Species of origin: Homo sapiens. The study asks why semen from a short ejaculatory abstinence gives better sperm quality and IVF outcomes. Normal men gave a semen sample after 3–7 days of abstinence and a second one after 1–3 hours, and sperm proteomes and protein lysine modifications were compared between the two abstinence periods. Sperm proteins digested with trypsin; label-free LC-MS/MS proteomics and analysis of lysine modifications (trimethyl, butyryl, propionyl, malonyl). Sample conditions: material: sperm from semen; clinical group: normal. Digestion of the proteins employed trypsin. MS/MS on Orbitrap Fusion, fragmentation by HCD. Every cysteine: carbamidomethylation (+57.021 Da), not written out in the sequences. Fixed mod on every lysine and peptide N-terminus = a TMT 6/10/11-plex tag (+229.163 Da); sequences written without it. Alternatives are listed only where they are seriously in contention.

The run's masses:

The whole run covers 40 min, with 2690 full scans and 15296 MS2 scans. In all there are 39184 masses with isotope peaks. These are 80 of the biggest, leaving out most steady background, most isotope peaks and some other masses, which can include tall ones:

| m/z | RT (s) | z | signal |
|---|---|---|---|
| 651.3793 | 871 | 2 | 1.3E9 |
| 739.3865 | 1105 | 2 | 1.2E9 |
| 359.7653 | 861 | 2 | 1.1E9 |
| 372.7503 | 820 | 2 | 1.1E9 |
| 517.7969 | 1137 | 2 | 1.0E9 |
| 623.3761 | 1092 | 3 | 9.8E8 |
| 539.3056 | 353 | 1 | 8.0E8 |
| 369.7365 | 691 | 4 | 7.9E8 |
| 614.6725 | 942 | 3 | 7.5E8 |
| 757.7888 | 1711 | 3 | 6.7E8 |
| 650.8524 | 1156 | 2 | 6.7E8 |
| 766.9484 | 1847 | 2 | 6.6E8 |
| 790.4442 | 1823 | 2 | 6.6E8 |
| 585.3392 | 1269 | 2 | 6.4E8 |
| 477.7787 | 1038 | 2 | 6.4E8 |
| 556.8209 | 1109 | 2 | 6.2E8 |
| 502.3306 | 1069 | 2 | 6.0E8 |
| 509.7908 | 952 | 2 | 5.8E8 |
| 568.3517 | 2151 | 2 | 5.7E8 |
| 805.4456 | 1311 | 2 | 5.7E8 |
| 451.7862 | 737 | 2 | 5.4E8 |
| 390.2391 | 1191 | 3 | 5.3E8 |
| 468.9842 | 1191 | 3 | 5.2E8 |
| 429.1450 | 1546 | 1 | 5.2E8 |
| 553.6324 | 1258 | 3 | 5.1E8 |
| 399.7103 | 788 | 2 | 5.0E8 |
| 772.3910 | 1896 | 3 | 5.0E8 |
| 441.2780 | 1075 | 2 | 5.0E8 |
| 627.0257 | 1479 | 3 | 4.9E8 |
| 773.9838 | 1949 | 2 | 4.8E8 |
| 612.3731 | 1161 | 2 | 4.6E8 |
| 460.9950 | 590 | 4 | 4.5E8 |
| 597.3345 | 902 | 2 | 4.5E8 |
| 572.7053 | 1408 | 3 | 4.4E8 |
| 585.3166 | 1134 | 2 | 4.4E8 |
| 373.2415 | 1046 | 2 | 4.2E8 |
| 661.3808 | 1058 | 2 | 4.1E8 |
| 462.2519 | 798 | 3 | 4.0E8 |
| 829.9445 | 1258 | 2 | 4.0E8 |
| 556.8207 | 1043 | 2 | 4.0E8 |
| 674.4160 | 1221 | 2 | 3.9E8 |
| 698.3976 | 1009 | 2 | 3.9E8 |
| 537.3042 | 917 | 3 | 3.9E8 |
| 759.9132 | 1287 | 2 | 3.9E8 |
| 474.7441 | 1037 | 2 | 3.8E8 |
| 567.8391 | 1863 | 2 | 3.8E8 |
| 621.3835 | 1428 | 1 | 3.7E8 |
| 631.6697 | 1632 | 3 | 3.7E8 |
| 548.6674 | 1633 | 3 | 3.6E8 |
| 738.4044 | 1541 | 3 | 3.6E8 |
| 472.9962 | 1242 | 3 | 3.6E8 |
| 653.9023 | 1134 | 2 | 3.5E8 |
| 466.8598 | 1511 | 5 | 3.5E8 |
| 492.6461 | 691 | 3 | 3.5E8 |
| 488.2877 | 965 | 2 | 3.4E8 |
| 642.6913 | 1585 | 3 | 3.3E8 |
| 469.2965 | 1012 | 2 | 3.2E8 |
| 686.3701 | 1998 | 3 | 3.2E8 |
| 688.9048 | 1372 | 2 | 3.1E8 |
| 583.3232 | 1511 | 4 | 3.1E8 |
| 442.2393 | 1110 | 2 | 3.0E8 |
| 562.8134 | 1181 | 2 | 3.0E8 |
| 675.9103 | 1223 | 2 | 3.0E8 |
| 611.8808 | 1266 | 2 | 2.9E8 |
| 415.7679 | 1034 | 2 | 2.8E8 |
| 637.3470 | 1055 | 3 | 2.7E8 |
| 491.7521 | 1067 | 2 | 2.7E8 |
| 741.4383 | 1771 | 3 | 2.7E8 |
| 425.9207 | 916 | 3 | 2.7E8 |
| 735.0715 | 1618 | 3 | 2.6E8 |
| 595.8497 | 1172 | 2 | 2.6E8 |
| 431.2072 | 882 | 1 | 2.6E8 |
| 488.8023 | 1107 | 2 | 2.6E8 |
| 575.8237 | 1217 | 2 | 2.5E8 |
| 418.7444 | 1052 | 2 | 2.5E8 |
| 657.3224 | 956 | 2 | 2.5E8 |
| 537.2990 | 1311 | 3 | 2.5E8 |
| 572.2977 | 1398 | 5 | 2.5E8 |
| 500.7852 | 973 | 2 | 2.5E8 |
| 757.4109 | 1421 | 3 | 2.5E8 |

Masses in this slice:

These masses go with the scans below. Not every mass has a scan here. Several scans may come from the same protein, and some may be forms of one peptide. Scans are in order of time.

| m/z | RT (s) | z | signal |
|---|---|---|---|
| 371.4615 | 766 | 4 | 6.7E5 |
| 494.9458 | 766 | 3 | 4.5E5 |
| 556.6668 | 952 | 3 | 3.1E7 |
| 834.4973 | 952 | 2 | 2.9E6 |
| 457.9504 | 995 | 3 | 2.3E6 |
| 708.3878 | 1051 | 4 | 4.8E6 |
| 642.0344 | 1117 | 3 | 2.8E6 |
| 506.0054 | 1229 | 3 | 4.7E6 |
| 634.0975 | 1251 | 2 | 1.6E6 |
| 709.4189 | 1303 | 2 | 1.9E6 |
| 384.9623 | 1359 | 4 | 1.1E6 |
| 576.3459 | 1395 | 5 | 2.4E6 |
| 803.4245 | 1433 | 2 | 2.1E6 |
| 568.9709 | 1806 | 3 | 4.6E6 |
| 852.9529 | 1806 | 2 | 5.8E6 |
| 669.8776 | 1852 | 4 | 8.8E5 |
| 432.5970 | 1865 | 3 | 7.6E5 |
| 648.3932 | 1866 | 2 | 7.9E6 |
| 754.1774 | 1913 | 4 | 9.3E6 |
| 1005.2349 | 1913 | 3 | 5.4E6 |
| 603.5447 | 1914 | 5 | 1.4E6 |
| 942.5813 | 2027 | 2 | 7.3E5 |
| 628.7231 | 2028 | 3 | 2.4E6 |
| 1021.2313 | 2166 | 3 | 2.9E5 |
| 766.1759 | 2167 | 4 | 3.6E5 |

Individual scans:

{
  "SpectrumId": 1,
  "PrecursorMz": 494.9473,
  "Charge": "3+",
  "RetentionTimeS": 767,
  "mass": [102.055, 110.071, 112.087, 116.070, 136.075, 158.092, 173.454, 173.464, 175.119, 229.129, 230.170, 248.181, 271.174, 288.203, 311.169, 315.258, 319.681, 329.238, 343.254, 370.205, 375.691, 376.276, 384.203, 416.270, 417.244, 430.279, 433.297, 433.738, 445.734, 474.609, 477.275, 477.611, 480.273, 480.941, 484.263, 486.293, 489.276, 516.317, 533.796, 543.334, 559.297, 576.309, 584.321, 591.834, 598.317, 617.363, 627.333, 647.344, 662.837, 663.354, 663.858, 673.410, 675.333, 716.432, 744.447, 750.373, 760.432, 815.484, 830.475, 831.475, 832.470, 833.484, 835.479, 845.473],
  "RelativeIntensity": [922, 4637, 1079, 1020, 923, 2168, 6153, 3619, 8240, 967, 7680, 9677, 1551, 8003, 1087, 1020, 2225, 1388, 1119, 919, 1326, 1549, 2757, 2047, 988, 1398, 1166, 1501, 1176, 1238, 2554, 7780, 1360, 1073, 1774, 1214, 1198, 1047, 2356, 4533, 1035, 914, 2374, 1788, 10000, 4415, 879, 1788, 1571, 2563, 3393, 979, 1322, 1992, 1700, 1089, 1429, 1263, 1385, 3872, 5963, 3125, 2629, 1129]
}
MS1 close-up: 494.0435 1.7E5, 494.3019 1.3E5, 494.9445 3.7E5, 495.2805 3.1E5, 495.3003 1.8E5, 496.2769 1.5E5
Sequence: HRN[Deamidated]EVTVELR
How sure: 98%
Runners-up: none
Peaks accounted for: 102.055 imm E, 110.071 imm H, 112.087 imm R-NH3, 158.092 y1-NH3, 175.119 y1, 230.170 tag ion, 271.174 y2-NH3, 288.203 y2, 311.169 b3-NH3^2, 319.681 b3^2, 375.691 b4-NH3^2, 384.203 b4^2, 417.244 y3, 433.738 b5^2, 484.263 b6^2, 489.276 precursor-NH3^3, 516.317 y4, 533.796 b7^2, 598.317 b8^2, 617.363 y5, 716.432 y6, 750.373 b4-NH3, 845.473 y7

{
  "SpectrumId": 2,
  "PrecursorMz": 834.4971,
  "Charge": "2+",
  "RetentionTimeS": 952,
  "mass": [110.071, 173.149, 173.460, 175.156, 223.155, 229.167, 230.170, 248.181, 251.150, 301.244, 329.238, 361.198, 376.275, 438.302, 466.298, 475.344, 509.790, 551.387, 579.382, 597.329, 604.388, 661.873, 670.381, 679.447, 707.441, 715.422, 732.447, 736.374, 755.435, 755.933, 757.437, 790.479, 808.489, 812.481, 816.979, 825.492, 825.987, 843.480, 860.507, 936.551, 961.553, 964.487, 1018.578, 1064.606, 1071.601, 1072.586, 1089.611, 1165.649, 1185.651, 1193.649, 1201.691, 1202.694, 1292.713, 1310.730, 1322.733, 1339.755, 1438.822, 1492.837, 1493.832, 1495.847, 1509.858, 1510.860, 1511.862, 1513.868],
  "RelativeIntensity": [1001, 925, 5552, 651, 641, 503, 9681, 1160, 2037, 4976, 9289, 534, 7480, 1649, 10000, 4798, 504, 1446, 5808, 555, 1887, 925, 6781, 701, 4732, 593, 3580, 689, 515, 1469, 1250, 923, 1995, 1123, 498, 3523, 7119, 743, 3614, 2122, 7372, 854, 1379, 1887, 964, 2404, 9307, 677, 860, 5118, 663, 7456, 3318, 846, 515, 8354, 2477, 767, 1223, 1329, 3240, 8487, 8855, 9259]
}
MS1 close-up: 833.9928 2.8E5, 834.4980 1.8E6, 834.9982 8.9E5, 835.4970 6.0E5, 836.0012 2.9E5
Sequence: VHLQTQQEVK
How sure: 99%
Runners-up: none
Peaks accounted for: 110.071 imm H, 223.155 int(HL-CO), 230.170 tag ion, 251.150 int(HL), 301.244 a1, 329.238 b1, 376.275 y1, 438.302 a2, 466.298 b2, 475.344 y2, 551.387 a3, 579.382 b3, 597.329 b8^2, 604.388 y3, 661.873 y9-NH3^2, 670.381 y9^2, 679.447 a4, 707.441 b4, 715.422 y4-NH3, 732.447 y4, 790.479 b5-H2O, 808.489 b5, 825.492 precursor-H2O^2, 825.987 precursor-NH3^2, 843.480 y5-NH3, 860.507 y5, 936.551 b6, 961.553 y6, 1064.606 b7, 1071.601 y7-H2O, 1072.586 y7-NH3, 1089.611 y7, 1165.649 a8, 1193.649 b8, 1202.694 y8, 1292.713 b9, 1322.733 y9-NH3, 1339.755 y9

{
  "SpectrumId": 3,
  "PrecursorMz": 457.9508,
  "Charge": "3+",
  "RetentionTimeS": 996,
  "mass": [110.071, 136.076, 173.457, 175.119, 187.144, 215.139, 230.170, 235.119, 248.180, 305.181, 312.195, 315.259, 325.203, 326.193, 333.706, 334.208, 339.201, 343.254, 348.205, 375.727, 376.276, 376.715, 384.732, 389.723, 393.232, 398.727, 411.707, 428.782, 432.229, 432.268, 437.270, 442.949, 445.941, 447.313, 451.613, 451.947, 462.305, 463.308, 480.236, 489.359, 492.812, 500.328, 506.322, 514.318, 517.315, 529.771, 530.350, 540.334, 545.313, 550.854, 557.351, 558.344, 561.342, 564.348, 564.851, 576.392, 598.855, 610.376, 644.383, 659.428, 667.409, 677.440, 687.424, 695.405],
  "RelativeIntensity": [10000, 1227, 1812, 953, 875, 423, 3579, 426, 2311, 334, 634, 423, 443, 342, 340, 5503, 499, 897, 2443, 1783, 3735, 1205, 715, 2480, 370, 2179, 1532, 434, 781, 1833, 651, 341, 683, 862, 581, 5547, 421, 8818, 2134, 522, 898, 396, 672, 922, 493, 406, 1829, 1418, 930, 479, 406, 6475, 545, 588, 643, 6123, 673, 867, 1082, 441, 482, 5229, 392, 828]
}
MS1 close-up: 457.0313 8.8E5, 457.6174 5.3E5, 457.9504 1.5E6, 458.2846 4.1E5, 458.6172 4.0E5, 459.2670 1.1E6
Sequence: INTHTLSK
How sure: 99%
Runners-up: none
Peaks accounted for: 110.071 imm H, 187.144 int(TL-CO), 215.139 int(TL), 230.170 tag ion, 315.259 a1, 339.201 b4-H2O^2, 343.254 b1, 348.205 b4^2, 376.276 y1, 389.723 b5-H2O^2, 398.727 b5^2, 451.947 precursor-H2O^3, 463.308 y2, 530.350 a3, 540.334 b3-H2O, 558.344 b3, 576.392 y3, 659.428 y4-H2O, 667.409 a4, 677.440 y4, 695.405 b4

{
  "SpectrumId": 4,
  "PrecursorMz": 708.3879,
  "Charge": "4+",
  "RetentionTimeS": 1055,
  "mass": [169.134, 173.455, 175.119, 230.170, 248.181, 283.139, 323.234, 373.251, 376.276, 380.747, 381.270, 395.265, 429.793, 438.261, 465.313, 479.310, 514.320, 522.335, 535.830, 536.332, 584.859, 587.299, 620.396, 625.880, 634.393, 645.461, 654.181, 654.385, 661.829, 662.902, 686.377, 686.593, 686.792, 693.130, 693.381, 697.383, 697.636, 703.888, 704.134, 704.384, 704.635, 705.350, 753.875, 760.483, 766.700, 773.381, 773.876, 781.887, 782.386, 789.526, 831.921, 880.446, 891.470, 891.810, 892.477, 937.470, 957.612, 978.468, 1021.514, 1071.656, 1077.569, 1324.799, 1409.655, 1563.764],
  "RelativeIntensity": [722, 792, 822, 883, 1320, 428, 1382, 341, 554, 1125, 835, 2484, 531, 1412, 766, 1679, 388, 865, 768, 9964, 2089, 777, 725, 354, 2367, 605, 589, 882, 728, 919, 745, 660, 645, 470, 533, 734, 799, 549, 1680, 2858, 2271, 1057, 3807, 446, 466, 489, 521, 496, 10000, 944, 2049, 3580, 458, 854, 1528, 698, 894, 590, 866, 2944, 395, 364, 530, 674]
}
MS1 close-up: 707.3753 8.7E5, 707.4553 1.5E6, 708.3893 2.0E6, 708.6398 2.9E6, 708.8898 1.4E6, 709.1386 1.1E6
Sequence: KTTPANPVGPSGGMSDDDKIR
How sure: 99%
Runners-up: none
Peaks accounted for: 175.119 y1, 230.170 tag ion, 283.139 int(PAN), 323.234 y3^2, 380.747 y4^2, 395.265 b3^2, 438.261 y5^2, 479.310 b5^2, 536.332 b6^2, 584.859 b7^2, 587.299 y15^3, 625.880 b8-NH3^2, 634.393 b8^2, 645.461 y3, 654.385 b9-NH3^2, 661.829 y10^2, 662.902 b9^2, 703.888 precursor-H2O^4, 704.134 precursor-NH3^4, 704.384 precursor-NH3^4 13C, 704.635 precursor-NH3^4 13C2, 705.350 y11^2, 753.875 y12^2, 760.483 y4, 773.381 y13-H2O^2, 773.876 y13-NH3^2, 782.386 y13^2, 789.526 b3, 831.921 y14^2, 880.446 y15^2, 937.470 y16^2, 957.612 b5, 1021.514 y18^2, 1071.656 b6, 1077.569 y7, 1324.799 b9, 1563.764 y13

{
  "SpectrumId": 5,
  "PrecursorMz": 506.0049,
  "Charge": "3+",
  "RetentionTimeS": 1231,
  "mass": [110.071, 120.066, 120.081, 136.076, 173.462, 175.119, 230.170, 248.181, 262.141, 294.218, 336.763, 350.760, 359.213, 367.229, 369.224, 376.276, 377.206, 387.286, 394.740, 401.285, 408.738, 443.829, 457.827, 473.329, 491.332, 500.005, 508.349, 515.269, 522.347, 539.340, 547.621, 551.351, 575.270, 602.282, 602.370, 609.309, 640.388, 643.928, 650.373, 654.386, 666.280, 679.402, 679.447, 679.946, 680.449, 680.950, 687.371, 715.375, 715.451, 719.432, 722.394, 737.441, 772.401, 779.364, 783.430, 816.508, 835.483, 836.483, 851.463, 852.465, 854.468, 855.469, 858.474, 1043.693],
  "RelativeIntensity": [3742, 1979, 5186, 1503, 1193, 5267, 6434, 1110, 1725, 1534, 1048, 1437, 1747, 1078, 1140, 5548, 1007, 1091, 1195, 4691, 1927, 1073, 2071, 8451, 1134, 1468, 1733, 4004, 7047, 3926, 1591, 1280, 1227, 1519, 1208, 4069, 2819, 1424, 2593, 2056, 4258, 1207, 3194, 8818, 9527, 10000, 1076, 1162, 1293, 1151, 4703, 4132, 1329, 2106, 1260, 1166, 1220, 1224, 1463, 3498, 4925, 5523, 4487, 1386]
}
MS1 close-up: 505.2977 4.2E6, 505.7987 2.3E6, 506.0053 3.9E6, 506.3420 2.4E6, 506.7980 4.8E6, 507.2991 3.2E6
Sequence: KLTLEPK
How sure: 99%
Runners-up: none
Peaks accounted for: 230.170 tag ion, 294.218 b1^2, 350.760 b2^2, 376.276 y1, 401.285 b3^2, 457.827 b4^2, 473.329 y2, 500.005 precursor-H2O^3, 522.347 b5^2, 602.370 y3, 715.451 y4, 816.508 y5, 1043.693 b5

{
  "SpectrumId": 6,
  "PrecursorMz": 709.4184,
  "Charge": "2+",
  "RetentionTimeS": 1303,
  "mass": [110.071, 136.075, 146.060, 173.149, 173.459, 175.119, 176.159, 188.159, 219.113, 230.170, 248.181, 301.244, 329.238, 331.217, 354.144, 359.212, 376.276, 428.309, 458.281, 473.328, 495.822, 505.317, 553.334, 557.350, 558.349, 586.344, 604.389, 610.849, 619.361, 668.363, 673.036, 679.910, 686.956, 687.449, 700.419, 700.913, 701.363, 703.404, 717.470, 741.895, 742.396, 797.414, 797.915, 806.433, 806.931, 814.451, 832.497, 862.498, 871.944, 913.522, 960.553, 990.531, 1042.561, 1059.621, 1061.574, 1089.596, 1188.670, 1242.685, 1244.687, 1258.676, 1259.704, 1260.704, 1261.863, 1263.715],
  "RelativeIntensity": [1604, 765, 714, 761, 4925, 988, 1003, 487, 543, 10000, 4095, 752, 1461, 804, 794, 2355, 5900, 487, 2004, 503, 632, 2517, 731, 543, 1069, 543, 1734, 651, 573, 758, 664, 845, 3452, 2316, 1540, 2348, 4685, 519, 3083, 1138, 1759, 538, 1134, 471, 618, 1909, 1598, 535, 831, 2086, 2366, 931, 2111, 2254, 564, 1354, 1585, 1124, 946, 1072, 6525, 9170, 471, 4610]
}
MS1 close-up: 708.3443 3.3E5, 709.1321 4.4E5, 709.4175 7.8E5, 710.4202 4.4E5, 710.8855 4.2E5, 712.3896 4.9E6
Sequence: EVQDIVEK
How sure: 99%
Runners-up: none
Peaks accounted for: 230.170 tag ion, 331.217 a1, 359.212 b1, 376.276 y1, 458.281 b2, 505.317 y2, 558.349 a3, 586.344 b3, 604.389 y3, 700.419 precursor-H2O^2, 701.363 b4, 717.470 y4, 814.451 b5, 832.497 y5, 913.522 b6, 960.553 y6, 1042.561 b7, 1059.621 y7

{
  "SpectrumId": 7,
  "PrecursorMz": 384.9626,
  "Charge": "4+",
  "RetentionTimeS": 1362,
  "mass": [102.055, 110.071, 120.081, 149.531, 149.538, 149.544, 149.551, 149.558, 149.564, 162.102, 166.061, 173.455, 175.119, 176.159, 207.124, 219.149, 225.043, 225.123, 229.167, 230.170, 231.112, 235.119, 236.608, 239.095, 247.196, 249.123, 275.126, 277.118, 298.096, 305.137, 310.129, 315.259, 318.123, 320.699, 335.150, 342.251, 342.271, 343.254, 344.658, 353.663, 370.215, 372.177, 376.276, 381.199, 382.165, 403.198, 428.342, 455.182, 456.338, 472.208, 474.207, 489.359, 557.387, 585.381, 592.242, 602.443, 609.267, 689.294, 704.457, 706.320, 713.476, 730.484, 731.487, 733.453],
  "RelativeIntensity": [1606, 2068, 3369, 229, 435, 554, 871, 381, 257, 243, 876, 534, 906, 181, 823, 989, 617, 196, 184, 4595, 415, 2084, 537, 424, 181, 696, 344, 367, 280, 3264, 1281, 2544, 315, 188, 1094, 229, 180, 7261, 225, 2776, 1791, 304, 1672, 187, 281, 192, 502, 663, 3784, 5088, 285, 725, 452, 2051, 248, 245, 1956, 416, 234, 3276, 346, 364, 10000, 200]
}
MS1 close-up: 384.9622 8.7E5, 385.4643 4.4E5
Sequence: LLEFVPHHCR
How sure: 99%
Runners-up: none
Peaks accounted for: 102.055 imm E, 110.071 imm H, 120.081 imm F, 175.119 y1, 207.124 int(PH-CO), 230.170 tag ion, 235.119 int(PH), 236.608 y3^2, 249.123 int(EF-CO), 275.126 int(HH), 277.118 int(EF), 298.096 int(HC), 305.137 y4^2, 315.259 a1, 318.123 y2-NH3, 335.150 y2, 343.254 b1, 353.663 y5^2, 372.177 int(PHH), 403.198 y6^2, 428.342 a2, 455.182 y3-NH3, 456.338 b2, 472.208 y3, 557.387 a3, 585.381 b3, 592.242 y4-NH3, 609.267 y4, 689.294 y5-NH3, 706.320 y5

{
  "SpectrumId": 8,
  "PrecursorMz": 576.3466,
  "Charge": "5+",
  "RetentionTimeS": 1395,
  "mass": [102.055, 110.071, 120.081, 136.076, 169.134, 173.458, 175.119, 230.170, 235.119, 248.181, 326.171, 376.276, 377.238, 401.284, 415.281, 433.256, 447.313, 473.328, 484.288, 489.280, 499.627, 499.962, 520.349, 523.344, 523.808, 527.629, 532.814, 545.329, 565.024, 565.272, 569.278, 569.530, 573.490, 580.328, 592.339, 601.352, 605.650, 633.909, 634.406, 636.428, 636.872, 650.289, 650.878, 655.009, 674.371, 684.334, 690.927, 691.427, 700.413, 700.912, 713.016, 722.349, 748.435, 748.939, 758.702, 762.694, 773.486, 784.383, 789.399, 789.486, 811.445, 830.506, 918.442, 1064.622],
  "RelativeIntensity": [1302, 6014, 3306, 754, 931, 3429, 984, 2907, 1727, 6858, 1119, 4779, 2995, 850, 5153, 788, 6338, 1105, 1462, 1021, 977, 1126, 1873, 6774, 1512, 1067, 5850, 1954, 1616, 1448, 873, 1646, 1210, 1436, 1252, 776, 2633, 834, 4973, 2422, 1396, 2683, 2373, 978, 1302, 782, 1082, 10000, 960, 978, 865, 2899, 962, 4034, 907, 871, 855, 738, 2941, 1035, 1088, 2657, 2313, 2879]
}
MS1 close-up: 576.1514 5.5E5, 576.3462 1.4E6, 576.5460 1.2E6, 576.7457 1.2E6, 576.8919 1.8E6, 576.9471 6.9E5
Sequence: EKLPLDINPVVHPHGHIFK
How sure: 99%
Runners-up: none
Peaks accounted for: 102.055 imm E, 110.071 imm H, 120.081 imm F, 230.170 tag ion, 235.119 int(HP), 326.171 int(PLD), 376.276 y1, 415.281 b3^2, 433.256 y17^5, 484.288 y6^2, 499.627 y11^3, 499.962 y11^3 13C, 520.349 b5^2, 523.344 y2, 532.814 y7^2, 634.406 b7^2, 636.428 y3, 650.878 y9^2, 691.427 b8^2, 700.413 y10^2, 700.912 y10^2 13C, 748.939 y11^2, 773.486 y4, 789.486 b10^2, 830.506 y5, 1064.622 y7

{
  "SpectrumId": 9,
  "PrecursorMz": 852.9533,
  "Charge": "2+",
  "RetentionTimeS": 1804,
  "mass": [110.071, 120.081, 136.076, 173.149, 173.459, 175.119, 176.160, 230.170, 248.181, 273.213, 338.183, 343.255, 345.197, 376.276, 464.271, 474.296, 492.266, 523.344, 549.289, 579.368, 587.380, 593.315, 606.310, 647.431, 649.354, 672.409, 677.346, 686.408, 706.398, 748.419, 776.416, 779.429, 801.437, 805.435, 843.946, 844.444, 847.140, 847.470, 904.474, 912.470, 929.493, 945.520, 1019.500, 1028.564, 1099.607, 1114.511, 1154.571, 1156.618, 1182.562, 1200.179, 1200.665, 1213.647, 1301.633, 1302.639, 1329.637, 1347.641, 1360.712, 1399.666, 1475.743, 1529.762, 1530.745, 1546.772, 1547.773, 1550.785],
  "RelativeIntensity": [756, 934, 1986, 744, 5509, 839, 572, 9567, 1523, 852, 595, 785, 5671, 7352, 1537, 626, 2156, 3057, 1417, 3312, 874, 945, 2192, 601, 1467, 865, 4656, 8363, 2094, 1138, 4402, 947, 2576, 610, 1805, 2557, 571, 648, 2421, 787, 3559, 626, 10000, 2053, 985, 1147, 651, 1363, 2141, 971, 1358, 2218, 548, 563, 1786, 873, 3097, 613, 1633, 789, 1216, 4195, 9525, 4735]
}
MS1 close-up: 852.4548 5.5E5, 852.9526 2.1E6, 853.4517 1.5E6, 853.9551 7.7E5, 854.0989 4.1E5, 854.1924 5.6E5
Sequence: DFGGAVQDYFK
How sure: 99%
Runners-up: none
Peaks accounted for: 120.081 imm F, 136.076 imm Y, 230.170 tag ion, 345.197 b1, 376.276 y1, 464.271 a2, 492.266 b2, 523.344 y2, 549.289 b3, 606.310 b4, 649.354 a5, 677.346 b5, 686.408 y3, 748.419 a6, 776.416 b6, 801.437 y4, 843.946 precursor-H2O^2, 844.444 precursor-NH3^2, 904.474 b7, 912.470 y5-NH3, 929.493 y5, 1019.500 b8, 1028.564 y6, 1099.607 y7, 1154.571 a9, 1156.618 y8, 1182.562 b9, 1213.647 y9, 1301.633 a10, 1302.639 a10 13C, 1329.637 b10, 1360.712 y10

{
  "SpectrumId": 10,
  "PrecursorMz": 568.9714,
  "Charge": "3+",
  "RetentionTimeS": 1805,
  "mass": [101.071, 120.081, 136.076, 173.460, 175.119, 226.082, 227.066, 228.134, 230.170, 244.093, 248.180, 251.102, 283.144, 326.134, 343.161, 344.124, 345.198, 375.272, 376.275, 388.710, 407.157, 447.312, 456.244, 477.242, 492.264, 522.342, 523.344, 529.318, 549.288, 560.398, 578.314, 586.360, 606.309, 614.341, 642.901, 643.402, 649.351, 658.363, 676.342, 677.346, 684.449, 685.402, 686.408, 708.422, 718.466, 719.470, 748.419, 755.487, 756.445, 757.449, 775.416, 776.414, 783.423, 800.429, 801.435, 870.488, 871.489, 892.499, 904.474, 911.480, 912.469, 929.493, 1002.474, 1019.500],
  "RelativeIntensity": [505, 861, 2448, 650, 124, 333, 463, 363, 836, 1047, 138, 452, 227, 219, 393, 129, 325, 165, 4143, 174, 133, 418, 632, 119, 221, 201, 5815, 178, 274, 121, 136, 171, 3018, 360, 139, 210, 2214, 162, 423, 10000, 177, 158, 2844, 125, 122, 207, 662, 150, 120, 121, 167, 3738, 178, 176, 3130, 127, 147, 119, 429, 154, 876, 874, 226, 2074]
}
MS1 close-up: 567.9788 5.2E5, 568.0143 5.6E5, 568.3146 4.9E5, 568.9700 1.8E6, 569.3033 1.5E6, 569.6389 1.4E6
The same neutral mass as scan 9, in a different charge state and at about the same time. Shared peaks include scan 9's b6, b7, b8, y1, y2, y3, y4 and y5.
Sequence: DFGGAVQDYFK
How sure: 99%
Runners-up: none
Peaks accounted for: 101.071 imm Q, 120.081 imm F, 136.076 imm Y, 228.134 int(VQ), 230.170 tag ion, 244.093 int(QD), 343.161 int(VQD), 345.198 b1, 376.275 y1, 407.157 int(QDY), 456.244 y5-H2O^2, 492.264 b2, 523.344 y2, 549.288 b3, 578.314 a4, 606.309 b4, 649.351 a5, 677.346 b5, 686.408 y3, 748.419 a6, 776.414 b6, 783.423 y4-H2O, 801.435 y4, 904.474 b7, 911.480 y5-H2O, 912.469 y5-NH3, 929.493 y5, 1002.474 b8-NH3, 1019.500 b8

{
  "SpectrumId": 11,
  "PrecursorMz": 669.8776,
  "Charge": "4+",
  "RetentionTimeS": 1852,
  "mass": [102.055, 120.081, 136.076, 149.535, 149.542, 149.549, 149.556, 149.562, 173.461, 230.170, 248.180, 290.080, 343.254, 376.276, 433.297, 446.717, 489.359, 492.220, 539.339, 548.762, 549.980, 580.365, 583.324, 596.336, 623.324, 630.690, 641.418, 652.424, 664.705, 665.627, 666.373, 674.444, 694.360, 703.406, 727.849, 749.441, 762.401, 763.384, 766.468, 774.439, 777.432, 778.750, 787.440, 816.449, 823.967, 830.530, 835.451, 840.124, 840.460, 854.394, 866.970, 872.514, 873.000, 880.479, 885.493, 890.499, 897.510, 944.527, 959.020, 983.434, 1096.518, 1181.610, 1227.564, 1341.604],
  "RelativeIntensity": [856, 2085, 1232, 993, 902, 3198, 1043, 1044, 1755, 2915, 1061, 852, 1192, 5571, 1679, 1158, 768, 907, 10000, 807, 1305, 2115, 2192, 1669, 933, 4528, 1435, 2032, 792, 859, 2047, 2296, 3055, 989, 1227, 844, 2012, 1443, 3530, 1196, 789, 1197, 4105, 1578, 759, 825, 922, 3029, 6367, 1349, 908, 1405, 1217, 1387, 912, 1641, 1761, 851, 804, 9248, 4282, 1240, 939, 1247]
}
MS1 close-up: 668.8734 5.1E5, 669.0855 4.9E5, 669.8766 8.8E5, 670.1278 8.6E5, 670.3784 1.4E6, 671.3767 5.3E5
Sequence: LTVEDLEKERDFYFGK
How sure: 90%
Runners-up: none
Peaks accounted for: 102.055 imm E, 120.081 imm F, 136.076 imm Y, 230.170 tag ion, 343.254 b1, 376.276 y1, 433.297 y2, 549.980 y9^3, 580.365 y3, 596.336 b11^3, 630.690 y11^3, 778.750 y15^3, 787.440 b5, 880.479 y10-NH3^2, 885.493 b11-NH3^2, 890.499 y5, 959.020 b12-NH3^2

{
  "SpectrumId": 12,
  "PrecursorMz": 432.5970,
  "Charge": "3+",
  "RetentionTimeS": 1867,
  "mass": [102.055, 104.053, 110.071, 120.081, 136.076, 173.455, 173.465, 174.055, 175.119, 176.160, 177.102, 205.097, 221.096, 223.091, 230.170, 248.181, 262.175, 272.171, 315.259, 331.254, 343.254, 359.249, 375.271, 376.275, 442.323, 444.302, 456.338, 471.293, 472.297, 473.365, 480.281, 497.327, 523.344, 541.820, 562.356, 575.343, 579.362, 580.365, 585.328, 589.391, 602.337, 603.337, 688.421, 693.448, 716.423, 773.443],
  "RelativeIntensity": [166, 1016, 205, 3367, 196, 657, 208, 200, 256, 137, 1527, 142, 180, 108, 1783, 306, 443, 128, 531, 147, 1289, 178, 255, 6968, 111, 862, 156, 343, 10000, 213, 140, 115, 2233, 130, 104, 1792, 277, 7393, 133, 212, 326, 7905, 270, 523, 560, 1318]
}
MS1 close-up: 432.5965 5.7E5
Sequence: LEMIGFK
How sure: 99%
Runners-up: none
Peaks accounted for: 102.055 imm E, 104.053 imm M, 120.081 imm F, 177.102 int(GF-CO), 205.097 int(GF), 230.170 tag ion, 262.175 y2^2, 315.259 a1, 343.254 b1, 359.249 y1-NH3, 376.275 y1, 444.302 a2, 472.297 b2, 523.344 y2, 562.356 y3-H2O, 575.343 a3, 580.365 y3, 585.328 b3-H2O, 603.337 b3, 693.448 y4, 716.423 b4, 773.443 b5

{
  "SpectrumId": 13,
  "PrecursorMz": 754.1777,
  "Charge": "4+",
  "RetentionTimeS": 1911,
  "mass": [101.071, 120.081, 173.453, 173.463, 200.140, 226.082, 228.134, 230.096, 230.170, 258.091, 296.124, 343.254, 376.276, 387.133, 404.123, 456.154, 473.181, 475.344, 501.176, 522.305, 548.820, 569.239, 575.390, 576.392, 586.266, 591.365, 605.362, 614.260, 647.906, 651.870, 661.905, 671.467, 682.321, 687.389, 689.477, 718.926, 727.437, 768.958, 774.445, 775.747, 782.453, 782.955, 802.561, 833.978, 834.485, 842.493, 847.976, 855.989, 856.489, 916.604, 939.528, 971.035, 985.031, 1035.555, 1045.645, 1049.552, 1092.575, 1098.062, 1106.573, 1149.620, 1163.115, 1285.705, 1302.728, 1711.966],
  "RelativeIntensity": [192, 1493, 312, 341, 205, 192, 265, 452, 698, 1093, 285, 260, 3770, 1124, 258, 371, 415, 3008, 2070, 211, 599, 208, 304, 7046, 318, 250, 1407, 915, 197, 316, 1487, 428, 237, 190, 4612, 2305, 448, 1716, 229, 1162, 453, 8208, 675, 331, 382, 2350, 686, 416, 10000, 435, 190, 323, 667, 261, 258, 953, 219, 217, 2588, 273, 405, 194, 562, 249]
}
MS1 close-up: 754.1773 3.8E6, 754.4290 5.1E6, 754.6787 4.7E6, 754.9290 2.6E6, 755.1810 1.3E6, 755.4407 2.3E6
Sequence: LSQERPGVLLNQFPCENLLTVK
How sure: 99%
Runners-up: none
Peaks accounted for: 101.071 imm Q, 120.081 imm F, 200.140 int(LN-CO), 228.134 int(LN), 230.096 int(PC-CO), 230.170 tag ion, 258.091 int(PC), 343.254 b1, 376.276 y1, 387.133 int(PCE), 404.123 int(CEN), 475.344 y2, 501.176 int(PCEN), 548.820 b8^2, 576.392 y3, 605.362 b9^2, 614.260 int(PCENL), 651.870 y9^2, 661.905 b10^2, 671.467 y4-H2O, 687.389 b4, 689.477 y4, 718.926 b11^2, 774.445 b12-NH3^2, 782.955 b12^2, 802.561 y5, 847.976 b13-NH3^2, 856.489 b13^2, 916.604 y6, 985.031 b15^2, 1045.645 y7, 1049.552 b16^2, 1098.062 b17-NH3^2, 1106.573 b17^2, 1163.115 b18^2, 1285.705 y9-NH3, 1302.728 y9, 1711.966 b13

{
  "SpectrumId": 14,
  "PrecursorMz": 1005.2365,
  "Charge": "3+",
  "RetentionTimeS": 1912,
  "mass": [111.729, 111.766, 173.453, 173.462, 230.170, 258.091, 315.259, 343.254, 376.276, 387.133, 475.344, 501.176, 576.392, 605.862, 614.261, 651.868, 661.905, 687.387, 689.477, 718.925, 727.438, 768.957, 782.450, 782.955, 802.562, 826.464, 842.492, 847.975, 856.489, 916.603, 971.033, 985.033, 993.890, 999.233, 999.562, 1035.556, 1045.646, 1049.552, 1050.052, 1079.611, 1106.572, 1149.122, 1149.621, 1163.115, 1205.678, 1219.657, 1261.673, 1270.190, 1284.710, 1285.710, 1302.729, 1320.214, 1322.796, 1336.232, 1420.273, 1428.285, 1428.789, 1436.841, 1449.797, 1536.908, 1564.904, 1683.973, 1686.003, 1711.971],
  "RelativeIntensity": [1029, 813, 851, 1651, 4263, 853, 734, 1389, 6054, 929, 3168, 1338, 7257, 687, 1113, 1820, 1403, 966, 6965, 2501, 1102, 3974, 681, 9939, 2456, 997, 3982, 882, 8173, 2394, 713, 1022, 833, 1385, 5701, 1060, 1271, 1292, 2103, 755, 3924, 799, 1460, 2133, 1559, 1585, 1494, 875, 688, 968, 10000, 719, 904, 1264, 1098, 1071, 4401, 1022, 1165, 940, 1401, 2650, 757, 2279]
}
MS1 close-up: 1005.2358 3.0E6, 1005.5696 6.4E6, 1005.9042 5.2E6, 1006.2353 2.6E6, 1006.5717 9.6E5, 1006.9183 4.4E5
The same neutral mass as scan 13, in a different charge state and at about the same time. Recurring here: that scan's y2, y3, y4, y5, y6, y7, y9 and y9^2.
Sequence: LSQERPGVLLNQFPCENLLTVK
How sure: 99%
Runners-up: none
Peaks accounted for: 230.170 tag ion, 258.091 int(PC), 315.259 a1, 343.254 b1, 376.276 y1, 387.133 int(PCE), 475.344 y2, 501.176 int(PCEN), 576.392 y3, 614.261 int(PCENL), 651.868 y9^2, 661.905 b10^2, 687.387 b4, 689.477 y4, 718.925 b11^2, 782.955 b12^2, 802.562 y5, 826.464 b5-NH3, 847.975 b13-NH3^2, 856.489 b13^2, 916.603 y6, 985.033 b15^2, 999.233 precursor-H2O^3, 999.562 precursor-NH3^3, 1045.646 y7, 1049.552 b16^2, 1050.052 b16^2 13C, 1079.611 b8-NH3, 1106.572 b17^2, 1163.115 b18^2, 1205.678 y8, 1219.657 b19^2, 1261.673 b20-NH3^2, 1270.190 b20^2, 1284.710 y9-H2O, 1285.710 y9-NH3, 1302.729 y9, 1322.796 b10, 1336.232 y21^2, 1436.841 b11, 1449.797 y10, 1536.908 a12, 1564.904 b12, 1683.973 a13, 1711.971 b13

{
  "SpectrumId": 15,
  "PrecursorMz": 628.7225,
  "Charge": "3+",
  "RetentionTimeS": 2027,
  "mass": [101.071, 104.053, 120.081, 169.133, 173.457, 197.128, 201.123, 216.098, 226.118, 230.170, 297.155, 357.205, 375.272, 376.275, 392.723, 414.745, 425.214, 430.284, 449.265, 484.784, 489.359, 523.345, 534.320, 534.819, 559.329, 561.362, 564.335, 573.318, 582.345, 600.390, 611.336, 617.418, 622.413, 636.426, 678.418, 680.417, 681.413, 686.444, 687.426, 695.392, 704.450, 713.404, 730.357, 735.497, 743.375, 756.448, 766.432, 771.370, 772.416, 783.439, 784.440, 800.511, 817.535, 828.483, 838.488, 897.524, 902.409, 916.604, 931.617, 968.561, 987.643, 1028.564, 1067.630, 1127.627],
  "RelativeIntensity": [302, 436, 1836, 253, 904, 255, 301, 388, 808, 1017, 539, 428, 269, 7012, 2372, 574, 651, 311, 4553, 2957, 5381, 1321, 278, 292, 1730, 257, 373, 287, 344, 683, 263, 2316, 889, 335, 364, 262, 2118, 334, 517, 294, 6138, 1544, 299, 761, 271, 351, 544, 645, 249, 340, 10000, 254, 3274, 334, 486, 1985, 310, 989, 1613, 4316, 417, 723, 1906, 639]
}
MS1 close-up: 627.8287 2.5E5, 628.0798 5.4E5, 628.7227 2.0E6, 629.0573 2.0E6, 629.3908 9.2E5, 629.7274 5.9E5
Sequence: TVEPGALAVLSQLK
How sure: 99%
Runners-up: none
Peaks accounted for: 101.071 imm Q, 201.123 int(LS), 216.098 int(SQ), 226.118 int(PGA), 230.170 tag ion, 376.275 y1, 430.284 b2, 489.359 y2, 559.329 b3, 600.390 y3-NH3, 617.418 y3, 686.444 y4-H2O, 687.426 y4-NH3, 695.392 b5-H2O, 704.450 y4, 713.404 b5, 756.448 a6, 766.432 b6-H2O, 784.440 b6, 800.511 y5-NH3, 817.535 y5, 897.524 b7, 916.604 y6, 968.561 b8, 987.643 y7, 1067.630 b9

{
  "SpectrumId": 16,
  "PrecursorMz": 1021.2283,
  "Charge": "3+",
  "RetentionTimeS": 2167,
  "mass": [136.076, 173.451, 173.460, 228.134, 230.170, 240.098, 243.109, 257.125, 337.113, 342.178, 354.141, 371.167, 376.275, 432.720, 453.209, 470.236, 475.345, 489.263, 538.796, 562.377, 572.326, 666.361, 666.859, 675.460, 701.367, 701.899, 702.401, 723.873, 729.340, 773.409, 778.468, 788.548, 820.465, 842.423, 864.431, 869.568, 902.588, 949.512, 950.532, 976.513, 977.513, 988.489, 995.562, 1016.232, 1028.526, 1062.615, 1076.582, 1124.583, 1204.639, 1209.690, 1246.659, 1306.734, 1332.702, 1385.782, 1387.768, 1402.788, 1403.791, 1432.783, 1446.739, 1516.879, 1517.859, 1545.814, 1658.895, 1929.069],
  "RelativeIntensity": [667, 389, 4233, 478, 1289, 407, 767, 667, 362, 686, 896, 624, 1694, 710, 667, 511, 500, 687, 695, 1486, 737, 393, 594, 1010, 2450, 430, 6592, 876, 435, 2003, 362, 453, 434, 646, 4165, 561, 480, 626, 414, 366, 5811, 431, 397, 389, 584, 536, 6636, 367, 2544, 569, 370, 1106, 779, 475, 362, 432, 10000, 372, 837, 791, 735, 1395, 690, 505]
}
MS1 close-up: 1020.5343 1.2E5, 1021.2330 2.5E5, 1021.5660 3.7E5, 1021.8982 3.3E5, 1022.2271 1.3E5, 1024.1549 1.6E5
Sequence: DQVEYLVQQNVIPPFCNLLSVK
How sure: 99%
Runners-up: none
Peaks accounted for: 136.076 imm Y, 228.134 int(QV), 230.170 tag ion, 243.109 int(QN), 257.125 int(QQ), 342.178 int(QNV), 371.167 int(QQN), 376.275 y1, 470.236 int(VQQN), 475.345 y2, 562.377 y3, 572.326 b3, 675.460 y4, 701.367 b4, 702.401 y10^2, 729.340 int(PPFCNL), 788.548 y5, 864.431 b5, 902.588 y6, 977.513 b6, 1062.615 y7, 1076.582 b7, 1204.639 b8, 1209.690 y8, 1306.734 y9, 1332.702 b9, 1385.782 y10-H2O, 1403.791 y10, 1446.739 b10, 1516.879 y11, 1545.814 b11, 1658.895 b12

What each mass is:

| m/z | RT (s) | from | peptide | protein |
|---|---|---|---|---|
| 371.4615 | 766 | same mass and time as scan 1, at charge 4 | HRN[Deamidated]EVTVELR | KPNA3 |
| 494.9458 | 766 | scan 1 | HRN[Deamidated]EVTVELR | KPNA3 |
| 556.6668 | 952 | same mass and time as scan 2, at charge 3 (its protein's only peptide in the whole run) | VHLQTQQEVK | SLC25A10 (rests on one peptide) |
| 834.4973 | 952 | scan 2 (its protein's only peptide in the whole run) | VHLQTQQEVK | SLC25A10 (rests on one peptide) |
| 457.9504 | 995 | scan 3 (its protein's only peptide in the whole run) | INTHTLSK | ARHGEF37 (rests on one peptide) |
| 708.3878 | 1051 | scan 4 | KTTPANPVGPSGGMSDDDKIR | COG2 |
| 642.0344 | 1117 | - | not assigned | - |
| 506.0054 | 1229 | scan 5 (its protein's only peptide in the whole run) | KLTLEPK | CFAP61 (rests on one peptide) |
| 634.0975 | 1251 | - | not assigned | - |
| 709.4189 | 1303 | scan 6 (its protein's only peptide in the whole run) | EVQDIVEK | RABGEF1 (rests on one peptide) |
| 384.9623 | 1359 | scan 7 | LLEFVPHHCR | COG2 |
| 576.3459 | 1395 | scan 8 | EKLPLDINPVVHPHGHIFK | TTLL12 |
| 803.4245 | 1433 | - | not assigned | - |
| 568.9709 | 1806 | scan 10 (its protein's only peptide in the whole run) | DFGGAVQDYFK | THUMPD3 (rests on one peptide) |
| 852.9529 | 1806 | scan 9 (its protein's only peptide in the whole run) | DFGGAVQDYFK | THUMPD3 (rests on one peptide) |
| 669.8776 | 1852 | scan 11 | LTVEDLEKERDFYFGK | MAPRE1 |
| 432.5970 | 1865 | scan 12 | LEMIGFK | COG2 |
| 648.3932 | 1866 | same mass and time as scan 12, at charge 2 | LEMIGFK | COG2 |
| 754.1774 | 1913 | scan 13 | LSQERPGVLLNQFPCENLLTVK | TTLL12 |
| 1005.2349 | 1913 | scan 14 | LSQERPGVLLNQFPCENLLTVK | TTLL12 |
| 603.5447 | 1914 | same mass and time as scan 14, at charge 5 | LSQERPGVLLNQFPCENLLTVK | TTLL12 |
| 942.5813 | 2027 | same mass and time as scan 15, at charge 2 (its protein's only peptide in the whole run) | TVEPGALAVLSQLK | ISLR2 (rests on one peptide) |
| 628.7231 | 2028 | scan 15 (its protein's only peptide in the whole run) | TVEPGALAVLSQLK | ISLR2 (rests on one peptide) |
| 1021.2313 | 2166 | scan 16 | DQVEYLVQQNVIPPFCNLLSVK | KPNA3 |
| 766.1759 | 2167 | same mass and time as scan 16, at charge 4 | DQVEYLVQQNVIPPFCNLLSVK | KPNA3 |

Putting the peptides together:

- Scans 1 and 16: 2 peptides of Importin subunit alpha-4 (KPNA3, O00505). These scans cover residues 28-37 and 402-423 of its 521 residues.
- Scans 4, 7 and 12: 3 peptides of Conserved oligomeric Golgi complex subunit 2 (COG2, Q14746). These scans cover residues 279-288, 538-544 and 672-692 of its 738 residues.
- Scans 8, 13 and 14: 2 peptides of Tubulin--tyrosine ligase-like protein 12 (TTLL12, Q14166). These scans cover residues 288-306 and 347-368 of its 644 residues.